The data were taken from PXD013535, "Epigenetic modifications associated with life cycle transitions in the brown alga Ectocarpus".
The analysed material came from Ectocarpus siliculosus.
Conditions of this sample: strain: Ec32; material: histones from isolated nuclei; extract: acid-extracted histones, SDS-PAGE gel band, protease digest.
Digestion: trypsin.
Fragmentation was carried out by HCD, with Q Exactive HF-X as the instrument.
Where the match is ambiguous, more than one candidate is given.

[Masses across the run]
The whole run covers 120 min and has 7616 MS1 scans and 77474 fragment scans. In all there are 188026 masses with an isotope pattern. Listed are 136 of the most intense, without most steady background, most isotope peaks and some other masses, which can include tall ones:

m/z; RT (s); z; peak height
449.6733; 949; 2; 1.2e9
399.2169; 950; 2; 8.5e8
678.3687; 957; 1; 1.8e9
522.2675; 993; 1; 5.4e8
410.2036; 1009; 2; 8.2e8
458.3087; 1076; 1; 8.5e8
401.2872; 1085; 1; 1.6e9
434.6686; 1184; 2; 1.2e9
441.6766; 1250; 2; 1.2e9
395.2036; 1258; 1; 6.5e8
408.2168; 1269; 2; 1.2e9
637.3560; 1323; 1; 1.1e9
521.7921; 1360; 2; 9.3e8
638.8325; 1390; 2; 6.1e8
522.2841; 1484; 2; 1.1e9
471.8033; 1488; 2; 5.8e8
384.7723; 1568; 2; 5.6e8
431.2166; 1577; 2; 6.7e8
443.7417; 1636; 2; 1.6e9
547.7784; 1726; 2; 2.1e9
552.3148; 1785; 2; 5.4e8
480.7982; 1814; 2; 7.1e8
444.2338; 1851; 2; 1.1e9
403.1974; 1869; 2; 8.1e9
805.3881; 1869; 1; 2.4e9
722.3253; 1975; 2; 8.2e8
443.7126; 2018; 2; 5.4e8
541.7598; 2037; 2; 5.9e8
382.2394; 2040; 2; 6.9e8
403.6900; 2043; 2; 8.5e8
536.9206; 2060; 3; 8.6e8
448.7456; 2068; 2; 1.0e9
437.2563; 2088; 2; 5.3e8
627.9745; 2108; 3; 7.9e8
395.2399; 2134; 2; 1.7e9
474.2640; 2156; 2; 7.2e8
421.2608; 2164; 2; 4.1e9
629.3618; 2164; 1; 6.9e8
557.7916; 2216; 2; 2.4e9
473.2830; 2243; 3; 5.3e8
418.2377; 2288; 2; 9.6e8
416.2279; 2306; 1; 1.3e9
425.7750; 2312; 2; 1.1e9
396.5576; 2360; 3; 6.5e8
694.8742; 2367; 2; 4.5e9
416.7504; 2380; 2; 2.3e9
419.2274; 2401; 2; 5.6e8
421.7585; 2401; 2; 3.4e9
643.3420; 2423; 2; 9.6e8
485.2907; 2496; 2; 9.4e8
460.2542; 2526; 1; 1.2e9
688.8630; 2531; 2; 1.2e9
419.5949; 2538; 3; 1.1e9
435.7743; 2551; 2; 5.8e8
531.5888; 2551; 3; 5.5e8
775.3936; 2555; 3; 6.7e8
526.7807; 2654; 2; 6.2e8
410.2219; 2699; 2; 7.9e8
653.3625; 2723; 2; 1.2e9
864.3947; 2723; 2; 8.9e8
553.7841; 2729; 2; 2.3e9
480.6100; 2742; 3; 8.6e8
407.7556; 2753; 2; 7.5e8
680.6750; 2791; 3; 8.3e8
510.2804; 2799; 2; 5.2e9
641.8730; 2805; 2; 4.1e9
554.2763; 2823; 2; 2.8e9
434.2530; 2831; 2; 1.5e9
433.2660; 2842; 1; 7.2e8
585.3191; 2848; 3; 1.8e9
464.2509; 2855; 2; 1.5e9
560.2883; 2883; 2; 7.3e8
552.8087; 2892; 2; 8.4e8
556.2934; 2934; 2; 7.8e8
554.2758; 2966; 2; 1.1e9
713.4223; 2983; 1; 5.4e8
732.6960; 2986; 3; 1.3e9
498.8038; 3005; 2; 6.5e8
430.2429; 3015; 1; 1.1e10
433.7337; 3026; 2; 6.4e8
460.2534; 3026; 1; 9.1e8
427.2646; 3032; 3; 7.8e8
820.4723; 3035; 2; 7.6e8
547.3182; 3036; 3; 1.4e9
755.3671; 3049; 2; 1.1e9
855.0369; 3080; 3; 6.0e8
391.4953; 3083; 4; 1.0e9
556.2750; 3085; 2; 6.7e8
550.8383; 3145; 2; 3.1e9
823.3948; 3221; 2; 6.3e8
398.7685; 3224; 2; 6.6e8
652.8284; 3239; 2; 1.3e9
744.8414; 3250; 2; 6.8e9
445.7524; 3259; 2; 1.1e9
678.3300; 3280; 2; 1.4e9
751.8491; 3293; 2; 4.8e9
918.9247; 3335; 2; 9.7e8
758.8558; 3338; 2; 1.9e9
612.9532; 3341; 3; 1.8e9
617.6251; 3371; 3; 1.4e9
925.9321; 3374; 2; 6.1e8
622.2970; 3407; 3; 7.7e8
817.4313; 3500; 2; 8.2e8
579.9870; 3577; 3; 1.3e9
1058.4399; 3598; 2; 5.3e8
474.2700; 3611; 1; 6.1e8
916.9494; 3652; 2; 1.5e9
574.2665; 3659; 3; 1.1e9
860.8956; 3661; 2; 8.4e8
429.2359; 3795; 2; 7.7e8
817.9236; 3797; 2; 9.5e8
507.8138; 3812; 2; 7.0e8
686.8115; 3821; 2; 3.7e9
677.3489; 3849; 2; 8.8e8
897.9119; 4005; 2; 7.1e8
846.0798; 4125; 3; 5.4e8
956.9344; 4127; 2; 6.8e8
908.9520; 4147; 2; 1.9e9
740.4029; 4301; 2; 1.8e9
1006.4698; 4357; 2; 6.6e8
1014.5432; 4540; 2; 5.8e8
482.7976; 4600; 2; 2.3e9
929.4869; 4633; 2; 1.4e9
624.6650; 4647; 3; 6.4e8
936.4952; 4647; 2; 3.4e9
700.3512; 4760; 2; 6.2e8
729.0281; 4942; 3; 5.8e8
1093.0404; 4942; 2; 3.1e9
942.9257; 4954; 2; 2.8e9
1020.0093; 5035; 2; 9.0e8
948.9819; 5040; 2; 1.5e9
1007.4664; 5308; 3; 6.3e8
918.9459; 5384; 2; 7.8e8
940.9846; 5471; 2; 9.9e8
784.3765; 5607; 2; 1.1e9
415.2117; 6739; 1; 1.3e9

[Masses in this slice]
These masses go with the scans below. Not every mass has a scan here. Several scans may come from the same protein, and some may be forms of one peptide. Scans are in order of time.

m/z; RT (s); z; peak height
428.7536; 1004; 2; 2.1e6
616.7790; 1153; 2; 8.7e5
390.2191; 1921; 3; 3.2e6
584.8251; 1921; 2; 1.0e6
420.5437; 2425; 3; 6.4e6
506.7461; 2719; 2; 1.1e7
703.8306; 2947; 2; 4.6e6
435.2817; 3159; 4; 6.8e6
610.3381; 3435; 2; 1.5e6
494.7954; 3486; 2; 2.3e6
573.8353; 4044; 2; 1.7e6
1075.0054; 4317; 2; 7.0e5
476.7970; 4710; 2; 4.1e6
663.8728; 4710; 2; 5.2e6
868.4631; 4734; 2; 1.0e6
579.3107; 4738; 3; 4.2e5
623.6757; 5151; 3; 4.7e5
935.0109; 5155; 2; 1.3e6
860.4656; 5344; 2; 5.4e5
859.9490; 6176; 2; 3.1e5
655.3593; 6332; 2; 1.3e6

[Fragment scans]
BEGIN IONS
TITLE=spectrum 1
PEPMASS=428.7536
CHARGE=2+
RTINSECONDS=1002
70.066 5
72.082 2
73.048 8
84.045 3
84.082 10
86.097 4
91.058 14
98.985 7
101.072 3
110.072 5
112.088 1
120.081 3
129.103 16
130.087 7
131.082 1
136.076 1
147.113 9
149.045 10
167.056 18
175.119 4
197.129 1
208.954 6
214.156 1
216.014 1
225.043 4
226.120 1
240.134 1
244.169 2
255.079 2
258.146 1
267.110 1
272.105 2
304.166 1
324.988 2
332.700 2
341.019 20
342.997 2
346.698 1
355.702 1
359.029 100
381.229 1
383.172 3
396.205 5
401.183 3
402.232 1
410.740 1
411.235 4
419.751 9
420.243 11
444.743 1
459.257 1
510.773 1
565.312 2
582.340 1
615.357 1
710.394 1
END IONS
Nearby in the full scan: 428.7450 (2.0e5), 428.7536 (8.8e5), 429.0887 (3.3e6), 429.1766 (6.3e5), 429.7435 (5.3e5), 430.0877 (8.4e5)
Rank 1: QLRPSQK
Assignment confidence: 0.99
From: SPX domain-containing protein (Esi_0070_0005, D8LS38)
Fragment matches:
- imm. P, 70.066
- imm. Q-NH3, 84.045
- imm. K-NH3, 84.082
- imm. L/I, 86.097
- a1+, 101.072
- imm. R-NH3, 112.088
- y1-H2O+, 129.103
- y1-NH3+, 130.087
- y1+, 147.113
- a2+, 214.156
- y2-NH3+, 258.146
- b6-H2O++, 346.698
- b6++, 355.702
- b3-NH3+, 381.229
- prec-H2O++, 419.751
- prec-NH3++, 420.243
- y4+, 459.257
- b5-NH3+, 565.312
- b5+, 582.340
- y5+, 615.357
- b6+, 710.394

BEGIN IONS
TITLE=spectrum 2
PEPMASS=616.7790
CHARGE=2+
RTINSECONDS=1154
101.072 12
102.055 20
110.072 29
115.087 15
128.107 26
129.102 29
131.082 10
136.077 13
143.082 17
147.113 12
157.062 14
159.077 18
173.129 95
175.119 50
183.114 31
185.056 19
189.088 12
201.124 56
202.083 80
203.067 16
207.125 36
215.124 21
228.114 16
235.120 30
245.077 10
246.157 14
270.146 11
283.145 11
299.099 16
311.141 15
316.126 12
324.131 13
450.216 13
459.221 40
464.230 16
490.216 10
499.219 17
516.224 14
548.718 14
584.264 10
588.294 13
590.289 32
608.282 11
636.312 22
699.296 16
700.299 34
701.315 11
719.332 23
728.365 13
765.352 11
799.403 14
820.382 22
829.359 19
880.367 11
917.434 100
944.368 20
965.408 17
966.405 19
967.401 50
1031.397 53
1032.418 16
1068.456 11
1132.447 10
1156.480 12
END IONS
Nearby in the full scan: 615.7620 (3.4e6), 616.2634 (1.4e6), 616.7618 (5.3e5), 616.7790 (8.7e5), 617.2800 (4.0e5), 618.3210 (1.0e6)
Rank 1: SNNPTETNAER
Assignment confidence: 0.99
From: DUF547 domain-containing protein (Esi_0021_0059, D7FR47)
Fragment matches:
- imm. E, 102.055
- y1+, 175.119
- b2-NH3+, 185.056
- b2+, 202.083
- b3-NH3+, 299.099
- b3+, 316.126
- y8-H2O++, 450.216
- y8++, 459.221
- y5+, 590.289
- y6+, 719.332
- y7+, 820.382
- y8+, 917.434

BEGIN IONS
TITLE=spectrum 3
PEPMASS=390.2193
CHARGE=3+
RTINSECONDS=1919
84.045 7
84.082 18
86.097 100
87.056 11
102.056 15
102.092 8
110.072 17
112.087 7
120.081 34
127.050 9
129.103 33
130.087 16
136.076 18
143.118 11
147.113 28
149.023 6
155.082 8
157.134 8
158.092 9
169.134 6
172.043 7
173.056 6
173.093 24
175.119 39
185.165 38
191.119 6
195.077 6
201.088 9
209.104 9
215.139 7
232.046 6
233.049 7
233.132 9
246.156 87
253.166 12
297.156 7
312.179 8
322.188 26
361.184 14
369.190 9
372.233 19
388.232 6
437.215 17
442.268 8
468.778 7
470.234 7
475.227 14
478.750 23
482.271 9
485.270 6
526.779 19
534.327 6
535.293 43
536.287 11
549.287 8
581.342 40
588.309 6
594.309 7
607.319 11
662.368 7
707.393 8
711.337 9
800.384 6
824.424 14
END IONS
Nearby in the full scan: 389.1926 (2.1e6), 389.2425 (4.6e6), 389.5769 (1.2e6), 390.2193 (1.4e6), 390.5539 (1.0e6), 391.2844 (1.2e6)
Rank 1: VIRPDLNDAR
Assignment confidence: 0.99
From: DUF547 domain-containing protein (Esi_0021_0059, D7FR47)
Fragment matches:
- imm. L/I, 86.097
- imm. N, 87.056
- imm. R-NH3, 112.087
- y1-NH3+, 158.092
- y1+, 175.119
- a2+, 185.165
- y2+, 246.156
- y3+, 361.184
- int(RPD), 369.190
- y8-NH3++, 470.234
- y4+, 475.227
- y8++, 478.750
- int(IRPD), 482.271
- y9-NH3++, 526.779
- y9++, 535.293
- b5+, 581.342
- y5+, 588.309
- y7+, 800.384

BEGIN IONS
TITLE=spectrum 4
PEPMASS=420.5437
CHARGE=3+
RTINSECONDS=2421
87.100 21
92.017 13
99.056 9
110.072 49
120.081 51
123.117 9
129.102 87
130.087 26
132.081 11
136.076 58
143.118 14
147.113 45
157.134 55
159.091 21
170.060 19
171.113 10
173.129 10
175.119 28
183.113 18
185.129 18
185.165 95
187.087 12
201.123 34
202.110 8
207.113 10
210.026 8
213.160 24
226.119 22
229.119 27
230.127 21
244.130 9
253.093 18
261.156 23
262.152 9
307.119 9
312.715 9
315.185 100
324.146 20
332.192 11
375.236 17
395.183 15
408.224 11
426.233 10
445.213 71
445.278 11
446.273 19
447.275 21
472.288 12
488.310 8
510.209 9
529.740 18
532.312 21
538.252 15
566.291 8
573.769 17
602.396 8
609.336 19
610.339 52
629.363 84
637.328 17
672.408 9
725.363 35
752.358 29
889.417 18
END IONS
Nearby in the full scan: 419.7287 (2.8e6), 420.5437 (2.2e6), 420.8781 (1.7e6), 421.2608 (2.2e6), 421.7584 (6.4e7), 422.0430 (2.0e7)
Rank 1: LAWHDAGTFNK
Assignment confidence: 0.99
From: Ascorbate peroxidase (APX, D7FZA8)
Fragment matches:
- imm. H, 110.072
- imm. F, 120.081
- y1-H2O+, 129.102
- y1-NH3+, 130.087
- y1+, 147.113
- a2+, 157.134
- imm. W, 159.091
- b2+, 185.129
- y2-NH3+, 244.130
- y2+, 261.156
- int(AWH), 395.183
- y3+, 408.224
- y8++, 445.213
- int(AWHD), 510.209
- y9-NH3++, 529.740
- y9++, 538.252
- y5+, 566.291
- y10++, 573.769
- y6+, 637.328
- y7+, 752.358
- y8+, 889.417

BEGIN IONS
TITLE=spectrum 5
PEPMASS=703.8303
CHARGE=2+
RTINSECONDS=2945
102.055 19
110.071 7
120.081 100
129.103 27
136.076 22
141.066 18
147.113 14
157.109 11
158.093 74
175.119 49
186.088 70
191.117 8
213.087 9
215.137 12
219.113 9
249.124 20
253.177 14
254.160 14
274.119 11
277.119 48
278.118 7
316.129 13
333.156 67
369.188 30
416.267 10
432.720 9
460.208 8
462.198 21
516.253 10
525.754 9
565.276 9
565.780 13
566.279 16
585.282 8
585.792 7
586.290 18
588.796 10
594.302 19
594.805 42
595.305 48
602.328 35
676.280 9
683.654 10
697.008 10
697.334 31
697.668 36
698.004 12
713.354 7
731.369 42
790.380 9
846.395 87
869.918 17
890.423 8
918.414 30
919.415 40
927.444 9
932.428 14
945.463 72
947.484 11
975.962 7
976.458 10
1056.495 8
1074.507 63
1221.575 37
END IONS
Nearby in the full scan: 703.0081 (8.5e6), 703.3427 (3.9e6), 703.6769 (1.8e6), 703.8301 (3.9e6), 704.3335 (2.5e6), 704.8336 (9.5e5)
Rank 1: NAFEVDEGEQIR
Assignment confidence: 0.99
From: SPX domain-containing protein (Esi_0070_0005, D8LS38)
Fragment matches:
- imm. E, 102.055
- imm. F, 120.081
- y1-H2O+, 157.109
- a2+, 158.093
- y1+, 175.119
- b2+, 186.088
- int(AF-CO), 191.117
- int(AF), 219.113
- int(FE-CO), 249.124
- int(FE), 277.119
- b3-NH3+, 316.129
- b3+, 333.156
- b4+, 462.198
- y5+, 602.328
- y6-H2O+, 713.354
- y6+, 731.369
- y7+, 846.395
- y8+, 945.463
- y9-H2O+, 1056.495
- y9+, 1074.507
- y10+, 1221.575

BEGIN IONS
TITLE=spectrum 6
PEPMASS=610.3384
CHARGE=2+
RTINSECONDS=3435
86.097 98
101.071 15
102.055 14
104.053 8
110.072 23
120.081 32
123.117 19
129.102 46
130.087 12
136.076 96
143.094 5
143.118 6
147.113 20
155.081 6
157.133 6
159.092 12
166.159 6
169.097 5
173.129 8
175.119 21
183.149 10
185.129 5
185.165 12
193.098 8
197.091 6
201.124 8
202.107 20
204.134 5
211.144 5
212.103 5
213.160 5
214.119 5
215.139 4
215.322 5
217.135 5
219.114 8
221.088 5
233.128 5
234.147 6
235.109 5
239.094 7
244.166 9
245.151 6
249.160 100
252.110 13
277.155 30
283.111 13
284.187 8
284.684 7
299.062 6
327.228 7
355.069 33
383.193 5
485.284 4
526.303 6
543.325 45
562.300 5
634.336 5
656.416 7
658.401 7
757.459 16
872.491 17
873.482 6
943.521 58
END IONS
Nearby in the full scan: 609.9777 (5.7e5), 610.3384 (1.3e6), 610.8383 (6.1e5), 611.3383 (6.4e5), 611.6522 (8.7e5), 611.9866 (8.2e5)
Rank 1: YIADTIPIASR
Assignment confidence: 0.99
From: SPX domain-containing protein (Esi_0070_0005, D8LS38)
Fragment matches:
- imm. L/I, 86.097
- imm. Y, 136.076
- int(IA-CO), 157.133
- y1+, 175.119
- int(IP-CO), 183.149
- int(IA), 185.129
- int(IP), 211.144
- int(TI), 215.139
- a2+, 249.160
- b2+, 277.155
- y5-NH3+, 526.303
- y5+, 543.325
- y6+, 656.416
- y7+, 757.459
- y8+, 872.491
- y9+, 943.521

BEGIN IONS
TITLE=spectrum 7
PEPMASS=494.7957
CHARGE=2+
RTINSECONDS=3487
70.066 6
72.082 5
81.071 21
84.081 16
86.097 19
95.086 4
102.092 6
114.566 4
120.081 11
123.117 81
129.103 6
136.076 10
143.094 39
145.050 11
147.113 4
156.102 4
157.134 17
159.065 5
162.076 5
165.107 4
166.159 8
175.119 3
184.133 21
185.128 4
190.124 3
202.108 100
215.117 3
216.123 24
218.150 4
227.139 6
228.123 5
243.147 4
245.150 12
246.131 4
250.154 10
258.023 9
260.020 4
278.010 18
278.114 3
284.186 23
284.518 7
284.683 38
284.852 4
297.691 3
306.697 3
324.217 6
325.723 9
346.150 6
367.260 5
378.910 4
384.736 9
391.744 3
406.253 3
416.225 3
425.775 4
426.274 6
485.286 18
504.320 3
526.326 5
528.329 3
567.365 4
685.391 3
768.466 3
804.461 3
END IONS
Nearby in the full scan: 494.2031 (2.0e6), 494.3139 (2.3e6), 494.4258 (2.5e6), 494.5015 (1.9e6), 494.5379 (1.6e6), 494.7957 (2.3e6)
Rank 1: no confident match

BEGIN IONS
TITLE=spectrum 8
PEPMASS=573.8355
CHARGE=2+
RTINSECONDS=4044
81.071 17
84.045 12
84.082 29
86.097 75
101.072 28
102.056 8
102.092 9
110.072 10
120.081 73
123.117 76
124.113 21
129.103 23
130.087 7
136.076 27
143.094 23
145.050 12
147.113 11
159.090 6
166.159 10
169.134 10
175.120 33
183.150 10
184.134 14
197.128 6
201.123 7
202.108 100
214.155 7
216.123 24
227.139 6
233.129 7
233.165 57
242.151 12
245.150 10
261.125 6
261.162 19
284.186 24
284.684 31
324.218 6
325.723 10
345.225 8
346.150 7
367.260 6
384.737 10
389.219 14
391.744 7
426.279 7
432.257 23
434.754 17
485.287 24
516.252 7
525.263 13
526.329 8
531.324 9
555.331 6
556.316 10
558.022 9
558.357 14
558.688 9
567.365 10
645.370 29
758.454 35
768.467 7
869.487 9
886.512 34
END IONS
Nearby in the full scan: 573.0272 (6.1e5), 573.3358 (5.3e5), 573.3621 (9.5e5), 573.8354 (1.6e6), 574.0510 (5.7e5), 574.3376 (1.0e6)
Rank 1: FLQLNVSGLR
Assignment confidence: 0.99
From: SPX domain-containing protein (Esi_0070_0005, D8LS38)
Fragment matches:
- imm. Q-NH3, 84.045
- imm. L/I, 86.097
- imm. Q, 101.072
- imm. F, 120.081
- y1+, 175.120
- a2+, 233.165
- b2+, 261.162
- y3+, 345.225
- b3+, 389.219
- y4+, 432.257
- y8-H2O++, 434.754
- y5+, 531.324
- y6+, 645.370
- y7+, 758.454
- y8-NH3+, 869.487
- y8+, 886.512

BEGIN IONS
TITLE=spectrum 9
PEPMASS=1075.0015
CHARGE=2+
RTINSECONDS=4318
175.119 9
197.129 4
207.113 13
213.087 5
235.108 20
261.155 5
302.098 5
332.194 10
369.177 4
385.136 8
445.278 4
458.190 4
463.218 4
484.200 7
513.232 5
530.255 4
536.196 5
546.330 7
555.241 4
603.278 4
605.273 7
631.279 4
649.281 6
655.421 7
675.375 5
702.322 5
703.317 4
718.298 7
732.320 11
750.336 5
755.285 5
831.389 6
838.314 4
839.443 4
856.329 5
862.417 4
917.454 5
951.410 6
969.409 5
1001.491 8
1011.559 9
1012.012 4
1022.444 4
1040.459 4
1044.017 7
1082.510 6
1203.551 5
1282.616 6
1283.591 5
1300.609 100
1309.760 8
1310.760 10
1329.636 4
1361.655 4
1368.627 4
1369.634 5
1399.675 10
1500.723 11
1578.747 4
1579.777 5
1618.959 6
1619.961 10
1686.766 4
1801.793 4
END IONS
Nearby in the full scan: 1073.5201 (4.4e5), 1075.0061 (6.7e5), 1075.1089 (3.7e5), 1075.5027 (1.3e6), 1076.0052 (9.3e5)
Rank 1: AYIDGETVPSDYYETIAGGK
Assignment confidence: 0.99
From: EGF-like domain-containing protein (Esi_0003_0105, D7FVY1)
Fragment matches:
- int(VP), 197.129
- a2+, 207.113
- b2+, 235.108
- y3+, 261.155
- int(DGE), 302.098
- y4+, 332.194
- y5+, 445.278
- b4+, 463.218
- y6+, 546.330
- b6-H2O+, 631.279
- b6+, 649.281
- y7+, 675.375
- b7-H2O+, 732.320
- b7+, 750.336
- int(PSDYYE), 755.285
- b8-H2O+, 831.389
- y9+, 1001.491
- y11+, 1203.551
- y12-H2O+, 1282.616
- y12-NH3+, 1283.591
- y12+, 1300.609
- y13+, 1399.675
- y14+, 1500.723
- y16+, 1686.766
- y17+, 1801.793

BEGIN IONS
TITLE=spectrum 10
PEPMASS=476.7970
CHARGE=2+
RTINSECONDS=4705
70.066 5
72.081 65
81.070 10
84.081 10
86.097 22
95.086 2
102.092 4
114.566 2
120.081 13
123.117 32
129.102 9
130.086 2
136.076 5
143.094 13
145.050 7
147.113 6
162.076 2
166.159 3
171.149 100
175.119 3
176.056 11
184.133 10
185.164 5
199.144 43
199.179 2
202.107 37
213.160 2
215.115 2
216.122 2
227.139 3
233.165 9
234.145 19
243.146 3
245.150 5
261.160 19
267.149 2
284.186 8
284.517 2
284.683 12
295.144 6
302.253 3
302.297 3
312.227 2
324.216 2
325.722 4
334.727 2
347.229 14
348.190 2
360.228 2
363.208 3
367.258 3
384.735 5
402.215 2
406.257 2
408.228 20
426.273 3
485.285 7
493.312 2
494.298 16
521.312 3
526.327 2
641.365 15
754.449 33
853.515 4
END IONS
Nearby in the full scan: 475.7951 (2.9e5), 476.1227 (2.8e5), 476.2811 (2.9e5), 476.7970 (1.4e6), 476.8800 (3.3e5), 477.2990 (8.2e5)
Rank 1: VVLFFLSK
Assignment confidence: 0.99
From: SPX domain-containing protein (Esi_0070_0005, D8LS38)
Fragment matches:
- imm. V, 72.081
- imm. K-NH3, 84.081
- imm. L/I, 86.097
- imm. F, 120.081
- y1-H2O+, 129.102
- y1-NH3+, 130.086
- y1+, 147.113
- a2+, 171.149
- int(VL-CO), 185.164
- b2+, 199.144
- int(VL), 213.160
- int(LF-CO), 233.165
- y2+, 234.145
- int(LF), 261.160
- int(FF-CO), 267.149
- int(FF), 295.144
- b3+, 312.227
- y3+, 347.229
- int(FLS), 348.190
- int(VLF), 360.228
- int(LFF), 408.228
- y4+, 494.298
- int(LFFL), 521.312
- y5+, 641.365
- y6+, 754.449
- y7+, 853.515

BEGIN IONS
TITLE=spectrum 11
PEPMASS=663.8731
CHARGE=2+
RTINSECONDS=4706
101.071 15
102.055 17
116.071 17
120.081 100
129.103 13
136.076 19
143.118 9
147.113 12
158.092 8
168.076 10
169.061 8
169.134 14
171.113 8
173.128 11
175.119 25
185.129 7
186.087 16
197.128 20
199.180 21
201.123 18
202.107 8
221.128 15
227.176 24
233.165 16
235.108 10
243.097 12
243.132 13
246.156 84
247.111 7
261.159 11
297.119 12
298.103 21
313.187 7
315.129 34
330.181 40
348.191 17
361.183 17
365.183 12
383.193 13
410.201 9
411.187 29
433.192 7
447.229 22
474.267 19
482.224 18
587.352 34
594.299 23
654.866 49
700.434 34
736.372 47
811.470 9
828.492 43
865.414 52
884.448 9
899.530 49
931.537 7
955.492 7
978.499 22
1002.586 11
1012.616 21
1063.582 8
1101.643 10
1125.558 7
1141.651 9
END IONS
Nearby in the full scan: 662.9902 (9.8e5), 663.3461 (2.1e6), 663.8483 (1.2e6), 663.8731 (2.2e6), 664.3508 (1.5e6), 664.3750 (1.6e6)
Rank 1: QGELAQLLLDAR
Assignment confidence: 0.99
From: SPX domain-containing protein (Esi_0070_0005, D8LS38)
Fragment matches:
- a1+, 101.071
- imm. E, 102.055
- a2+, 158.092
- b2-H2O+, 168.076
- b2-NH3+, 169.061
- y1+, 175.119
- int(LA), 185.129
- b2+, 186.087
- int(LL-CO), 199.180
- int(LL), 227.176
- int(EL), 243.132
- y2+, 246.156
- b3-H2O+, 297.119
- b3-NH3+, 298.103
- int(LAQ), 313.187
- b3+, 315.129
- y3+, 361.183
- b4-H2O+, 410.201
- b4-NH3+, 411.187
- y4+, 474.267
- b5-NH3+, 482.224
- y5+, 587.352
- prec-H2O++, 654.866
- y6+, 700.434
- y7-NH3+, 811.470
- y7+, 828.492
- y8+, 899.530
- y9+, 1012.616
- b10-H2O+, 1063.582
- y10+, 1141.651
Further peaks fit a co-eluting peptide: LSFLEAAFGTNR, charge 2, m/z 663.35; its peaks: b2+ 201.123, b3+ 348.191, y4+ 447.229, y5+ 594.299, y7+ 736.372, y8+ 865.414, y9+ 978.499

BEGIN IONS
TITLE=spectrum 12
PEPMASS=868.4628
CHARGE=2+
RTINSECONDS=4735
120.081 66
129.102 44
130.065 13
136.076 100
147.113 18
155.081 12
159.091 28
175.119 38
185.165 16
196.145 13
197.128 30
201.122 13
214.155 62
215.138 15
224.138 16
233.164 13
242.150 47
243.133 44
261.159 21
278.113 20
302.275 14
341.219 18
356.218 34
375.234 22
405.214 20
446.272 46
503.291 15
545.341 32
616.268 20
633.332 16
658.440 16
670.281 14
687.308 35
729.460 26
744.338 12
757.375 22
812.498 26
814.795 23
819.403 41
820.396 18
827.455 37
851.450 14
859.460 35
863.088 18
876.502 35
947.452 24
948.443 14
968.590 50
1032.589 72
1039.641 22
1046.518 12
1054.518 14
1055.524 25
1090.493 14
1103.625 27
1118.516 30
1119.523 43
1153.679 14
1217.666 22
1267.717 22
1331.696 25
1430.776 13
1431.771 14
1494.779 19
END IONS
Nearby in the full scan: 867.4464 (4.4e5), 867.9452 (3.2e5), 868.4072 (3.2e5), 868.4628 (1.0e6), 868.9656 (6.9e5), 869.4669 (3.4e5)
Rank 1: QLYNNAGVM[Oxidation]ALVASLR
Assignment confidence: 0.99
From: SPX domain-containing protein (Esi_0070_0005, D8LS38)
Fragment matches:
- imm. Y, 136.076
- y1+, 175.119
- int(SL), 201.122
- a2+, 214.155
- b2-H2O+, 224.138
- b2+, 242.150
- int(YN), 278.113
- y3+, 375.234
- b3+, 405.214
- y4+, 446.272
- y5+, 545.341
- b5-NH3+, 616.268
- b6-NH3+, 687.308
- y7+, 729.460
- b7-NH3+, 744.338
- y8-CH4SO+, 812.498
- prec-H2O++, 859.460
- y8+, 876.502
- y10-CH4SO+, 968.590
- y10+, 1032.589
- y11+, 1103.625
- y12+, 1217.666
- y13-CH4SO+, 1267.717
- y13+, 1331.696
- y14-CH4SO+, 1430.776
- y14-CH4SO+ M+1, 1431.771
- y14+, 1494.779
Further peaks fit a co-eluting peptide: LELFLPSDYPM[Oxidation]APPK, charge 2, m/z 867.45; its peaks: y1+ 147.113, b2+ 243.133, y3+ 341.219, b3+ 356.218, y7+ 819.403, y10+ 1118.516

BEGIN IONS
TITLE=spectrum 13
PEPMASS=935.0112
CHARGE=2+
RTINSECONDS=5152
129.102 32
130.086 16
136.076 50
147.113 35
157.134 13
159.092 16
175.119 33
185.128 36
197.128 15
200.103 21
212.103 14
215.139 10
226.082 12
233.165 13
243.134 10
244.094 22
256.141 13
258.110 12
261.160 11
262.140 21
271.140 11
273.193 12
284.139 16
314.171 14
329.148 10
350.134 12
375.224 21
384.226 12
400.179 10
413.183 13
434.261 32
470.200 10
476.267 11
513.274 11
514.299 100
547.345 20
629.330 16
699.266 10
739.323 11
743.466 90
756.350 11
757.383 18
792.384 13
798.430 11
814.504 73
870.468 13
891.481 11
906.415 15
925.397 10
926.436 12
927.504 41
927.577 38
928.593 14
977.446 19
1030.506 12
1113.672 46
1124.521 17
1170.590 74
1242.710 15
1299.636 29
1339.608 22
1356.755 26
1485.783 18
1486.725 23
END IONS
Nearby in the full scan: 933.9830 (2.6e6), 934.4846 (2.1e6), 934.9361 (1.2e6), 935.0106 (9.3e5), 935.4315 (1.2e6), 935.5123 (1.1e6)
Rank 1: LAAQENEWLAPVISSIK
Assignment confidence: 0.99
From: DUF547 domain-containing protein (Esi_0021_0059, D7FR47)
Fragment matches:
- y1-H2O+, 129.102
- y1-NH3+, 130.086
- y1+, 147.113
- a2+, 157.134
- imm. W, 159.092
- b2+, 185.128
- int(AAQ), 271.140
- int(AQE), 329.148
- b4+, 384.226
- y4+, 434.261
- y5+, 547.345
- b7-NH3+, 739.323
- y7+, 743.466
- b7+, 756.350
- y14-H2O++, 798.430
- y8+, 814.504
- b8-NH3+, 925.397
- y9+, 927.577
- y10+, 1113.672
- y11+, 1242.710
- y12+, 1356.755
- y13+, 1485.783

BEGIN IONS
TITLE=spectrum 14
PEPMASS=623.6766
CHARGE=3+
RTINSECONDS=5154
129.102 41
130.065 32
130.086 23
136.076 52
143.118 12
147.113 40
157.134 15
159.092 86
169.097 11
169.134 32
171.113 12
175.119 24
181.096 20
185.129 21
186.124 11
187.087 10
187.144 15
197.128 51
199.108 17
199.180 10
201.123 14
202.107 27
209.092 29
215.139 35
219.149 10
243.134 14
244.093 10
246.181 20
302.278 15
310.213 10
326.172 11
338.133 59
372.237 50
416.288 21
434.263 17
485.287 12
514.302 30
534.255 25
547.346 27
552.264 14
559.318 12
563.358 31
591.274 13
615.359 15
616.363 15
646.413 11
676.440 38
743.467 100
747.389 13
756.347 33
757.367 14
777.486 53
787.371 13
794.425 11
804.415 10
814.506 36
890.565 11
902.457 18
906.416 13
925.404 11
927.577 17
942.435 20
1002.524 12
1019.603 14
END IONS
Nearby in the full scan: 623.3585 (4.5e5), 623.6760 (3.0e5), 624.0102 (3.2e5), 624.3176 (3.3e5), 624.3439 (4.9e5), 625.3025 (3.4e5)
Same neutral mass as scan 13, in a different charge state and at about the same time. Recurring here: that scan's b2+, b7+, y1+, y4+, y5+, y7+, y8+ and y9+.
Rank 1: LAAQENEWLAPVISSIK
Assignment confidence: 0.99
From: DUF547 domain-containing protein (Esi_0021_0059, D7FR47)
Fragment matches:
- y1-H2O+, 129.102
- y1-NH3+, 130.086
- y1+, 147.113
- a2+, 157.134
- imm. W, 159.092
- b2+, 185.129
- int(PVI), 310.213
- y7++, 372.237
- y4+, 434.263
- y5+, 547.346
- y6+, 646.413
- y7+, 743.467
- b7+, 756.347
- y8+, 814.506
- b8-NH3+, 925.404
- y9+, 927.577
- b8+, 942.435
Further peaks fit a co-eluting peptide: EPELTLFGLVK, charge 2, m/z 623.36; its peaks: y2+ 246.181, y4+ 416.288, y5+ 563.358, y6+ 676.440, y7+ 777.486

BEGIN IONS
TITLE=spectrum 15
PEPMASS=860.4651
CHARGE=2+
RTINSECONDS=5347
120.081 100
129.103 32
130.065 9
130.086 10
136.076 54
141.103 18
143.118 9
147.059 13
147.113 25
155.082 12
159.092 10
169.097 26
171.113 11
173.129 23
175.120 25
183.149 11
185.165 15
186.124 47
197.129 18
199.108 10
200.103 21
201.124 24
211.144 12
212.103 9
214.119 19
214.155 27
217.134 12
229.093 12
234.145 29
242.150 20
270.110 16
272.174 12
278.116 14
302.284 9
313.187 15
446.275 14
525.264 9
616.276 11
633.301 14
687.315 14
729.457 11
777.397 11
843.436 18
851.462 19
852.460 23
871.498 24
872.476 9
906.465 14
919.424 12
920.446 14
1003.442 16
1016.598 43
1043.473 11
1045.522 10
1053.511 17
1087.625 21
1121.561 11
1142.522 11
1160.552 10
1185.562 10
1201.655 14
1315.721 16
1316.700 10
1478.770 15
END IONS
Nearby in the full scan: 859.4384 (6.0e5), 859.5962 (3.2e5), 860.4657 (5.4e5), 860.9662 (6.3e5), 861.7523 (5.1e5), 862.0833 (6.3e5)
Against scan 12, this peptide measures about 16.00 Da lighter. Shared peaks include that scan's b2+, y1+, y4+ and y7+. Moved by the same mass: scan 12's y10+ to 1016.598, y11+ to 1087.625, y12+ to 1201.655, y13+ to 1315.721, y14+ to 1478.770.
Rank 1: QLYNNAGVMALVASLR
Assignment confidence: 0.99
From: SPX domain-containing protein (Esi_0070_0005, D8LS38)
Fragment matches:
- imm. Y, 136.076
- y1+, 175.120
- a2+, 214.155
- b2+, 242.150
- y4+, 446.275
- b5-NH3+, 616.276
- b5+, 633.301
- b6-NH3+, 687.315
- y7+, 729.457
- prec-H2O++, 851.462
- y10+, 1016.598
- y11+, 1087.625
- y12+, 1201.655
- y13+, 1315.721
- y14+, 1478.770

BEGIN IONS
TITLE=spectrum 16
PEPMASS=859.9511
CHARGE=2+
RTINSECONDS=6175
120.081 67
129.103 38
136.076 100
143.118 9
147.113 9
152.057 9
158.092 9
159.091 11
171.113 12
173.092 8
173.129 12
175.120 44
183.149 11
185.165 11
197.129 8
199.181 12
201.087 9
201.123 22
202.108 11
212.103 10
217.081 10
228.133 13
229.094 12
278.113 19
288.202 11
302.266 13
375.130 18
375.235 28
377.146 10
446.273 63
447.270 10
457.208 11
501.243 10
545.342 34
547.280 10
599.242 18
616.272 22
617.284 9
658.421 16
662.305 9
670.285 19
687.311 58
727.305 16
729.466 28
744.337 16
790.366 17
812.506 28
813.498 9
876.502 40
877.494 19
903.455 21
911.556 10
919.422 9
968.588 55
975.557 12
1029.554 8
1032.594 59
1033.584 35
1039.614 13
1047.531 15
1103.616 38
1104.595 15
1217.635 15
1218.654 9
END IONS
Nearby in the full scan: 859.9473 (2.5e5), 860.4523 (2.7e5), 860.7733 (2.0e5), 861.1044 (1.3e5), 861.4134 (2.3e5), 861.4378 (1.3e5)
Compared with scan 12, this peptide measures about 17.02 Da lighter. The peaks in common include that scan's y1+, y3+, y4+, y5+, y7+, y8+, y10+ and y11+.
Rank 1: [Gln->pyro-Glu]-QLYNNAGVM[Oxidation]ALVASLR
Assignment confidence: 0.99
From: SPX domain-containing protein (Esi_0070_0005, D8LS38)
Fragment matches:
- imm. Y, 136.076
- int(VA-CO), 143.118
- y1-NH3+, 158.092
- int(VA), 171.113
- int(SL-CO), 173.129
- y1+, 175.120
- a2+, 197.129
- int(SL), 201.123
- int(AGV), 228.133
- int(NN), 229.094
- int(YN), 278.113
- y2+, 288.202
- y3+, 375.235
- y4+, 446.273
- y5+, 545.342
- b5-NH3+, 599.242
- b5+, 616.272
- y6+, 658.421
- b6-NH3+, 670.285
- b6+, 687.311
- b7-NH3+, 727.305
- y7+, 729.466
- b7+, 744.337
- y8-CH4SO+, 812.506
- y8+, 876.502
- y10-CH4SO+, 968.588
- y9+, 975.557
- y10+, 1032.594
- y11+, 1103.616

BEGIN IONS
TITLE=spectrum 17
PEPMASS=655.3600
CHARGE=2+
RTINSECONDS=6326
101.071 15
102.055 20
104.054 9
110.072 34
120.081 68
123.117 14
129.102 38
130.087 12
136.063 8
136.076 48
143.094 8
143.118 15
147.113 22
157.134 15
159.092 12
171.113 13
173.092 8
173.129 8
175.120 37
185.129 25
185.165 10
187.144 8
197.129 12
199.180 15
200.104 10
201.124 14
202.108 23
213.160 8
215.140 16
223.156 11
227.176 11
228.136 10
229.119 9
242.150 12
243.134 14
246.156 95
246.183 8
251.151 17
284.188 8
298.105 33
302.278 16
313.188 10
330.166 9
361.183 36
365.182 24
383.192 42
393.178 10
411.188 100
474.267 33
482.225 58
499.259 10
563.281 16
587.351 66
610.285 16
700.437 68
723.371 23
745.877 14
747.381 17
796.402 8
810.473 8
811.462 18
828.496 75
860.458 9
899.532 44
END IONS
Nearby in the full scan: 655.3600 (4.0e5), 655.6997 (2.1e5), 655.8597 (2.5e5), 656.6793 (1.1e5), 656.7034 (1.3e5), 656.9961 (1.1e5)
Relative to scan 11, the neutral mass is about 17.03 Da lighter. Shared peaks include that scan's y1+, y2+, y3+, y4+, y5+, y6+, y7+ and y8+. Moved by the same mass: scan 11's b3+ to 298.105.
Rank 1: [Gln->pyro-Glu]-QGELAQLLLDAR
Assignment confidence: 0.99
From: SPX domain-containing protein (Esi_0070_0005, D8LS38)
Fragment matches:
- imm. Q, 101.071
- imm. E, 102.055
- int(LA-CO), 157.134
- y1+, 175.120
- int(LA), 185.129
- int(LL-CO), 199.180
- int(AQ), 200.104
- int(LD-CO), 201.124
- int(EL-CO), 215.140
- int(LL), 227.176
- int(LD), 229.119
- int(QL), 242.150
- int(EL), 243.134
- y2+, 246.156
- b3+, 298.105
- int(LAQ), 313.188
- y3+, 361.183
- a4+, 383.192
- b4-H2O+, 393.178
- b4+, 411.188
- y4+, 474.267
- b5+, 482.225
- y5+, 587.351
- b6+, 610.285
- y6+, 700.437
- b7+, 723.371
- y7-NH3+, 811.462
- y7+, 828.496
- y8+, 899.532

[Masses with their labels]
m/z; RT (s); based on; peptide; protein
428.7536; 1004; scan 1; QLRPSQK; SPX domain-containing protein (D8LS38)
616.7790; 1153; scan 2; SNNPTETNAER; DUF547 domain-containing protein (D7FR47)
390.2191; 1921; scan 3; VIRPDLNDAR; DUF547 domain-containing protein (D7FR47)
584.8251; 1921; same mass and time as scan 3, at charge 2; VIRPDLNDAR; DUF547 domain-containing protein (D7FR47)
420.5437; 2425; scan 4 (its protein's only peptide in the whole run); LAWHDAGTFNK; APX (rests on one peptide)
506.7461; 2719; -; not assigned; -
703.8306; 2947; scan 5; NAFEVDEGEQIR; SPX domain-containing protein (D8LS38)
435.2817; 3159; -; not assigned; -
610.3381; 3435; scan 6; YIADTIPIASR; SPX domain-containing protein (D8LS38)
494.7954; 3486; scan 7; not assigned; -
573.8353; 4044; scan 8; FLQLNVSGLR; SPX domain-containing protein (D8LS38)
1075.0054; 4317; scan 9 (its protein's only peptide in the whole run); AYIDGETVPSDYYETIAGGK; EGF-like domain-containing protein (D7FVY1) (rests on one peptide)
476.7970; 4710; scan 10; VVLFFLSK; SPX domain-containing protein (D8LS38)
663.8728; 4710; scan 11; QGELAQLLLDAR; SPX domain-containing protein (D8LS38)
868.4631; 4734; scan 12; QLYNNAGVM[Oxidation]ALVASLR; SPX domain-containing protein (D8LS38)
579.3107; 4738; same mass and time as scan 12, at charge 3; QLYNNAGVM[Oxidation]ALVASLR; SPX domain-containing protein (D8LS38)
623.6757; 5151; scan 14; LAAQENEWLAPVISSIK; DUF547 domain-containing protein (D7FR47)
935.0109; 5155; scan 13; LAAQENEWLAPVISSIK; DUF547 domain-containing protein (D7FR47)
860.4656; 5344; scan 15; QLYNNAGVMALVASLR; SPX domain-containing protein (D8LS38)
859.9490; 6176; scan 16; [Gln->pyro-Glu]-QLYNNAGVM[Oxidation]ALVASLR; SPX domain-containing protein (D8LS38)
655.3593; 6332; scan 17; [Gln->pyro-Glu]-QGELAQLLLDAR; SPX domain-containing protein (D8LS38)

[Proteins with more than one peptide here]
- Scans 1, 5, 6, 8, 10, 11, 12, 15, 16 and 17: 7 peptides of SPX domain-containing protein (Esi_0070_0005, D8LS38). These scans cover residues 9-35, 86-95, 128-155 and 351-361 of its 747 residues.
- Scans 2, 3, 13 and 14: 3 peptides of DUF547 domain-containing protein (Esi_0021_0059, D7FR47). These scans cover residues 57-84 and 143-152 of its 268 residues.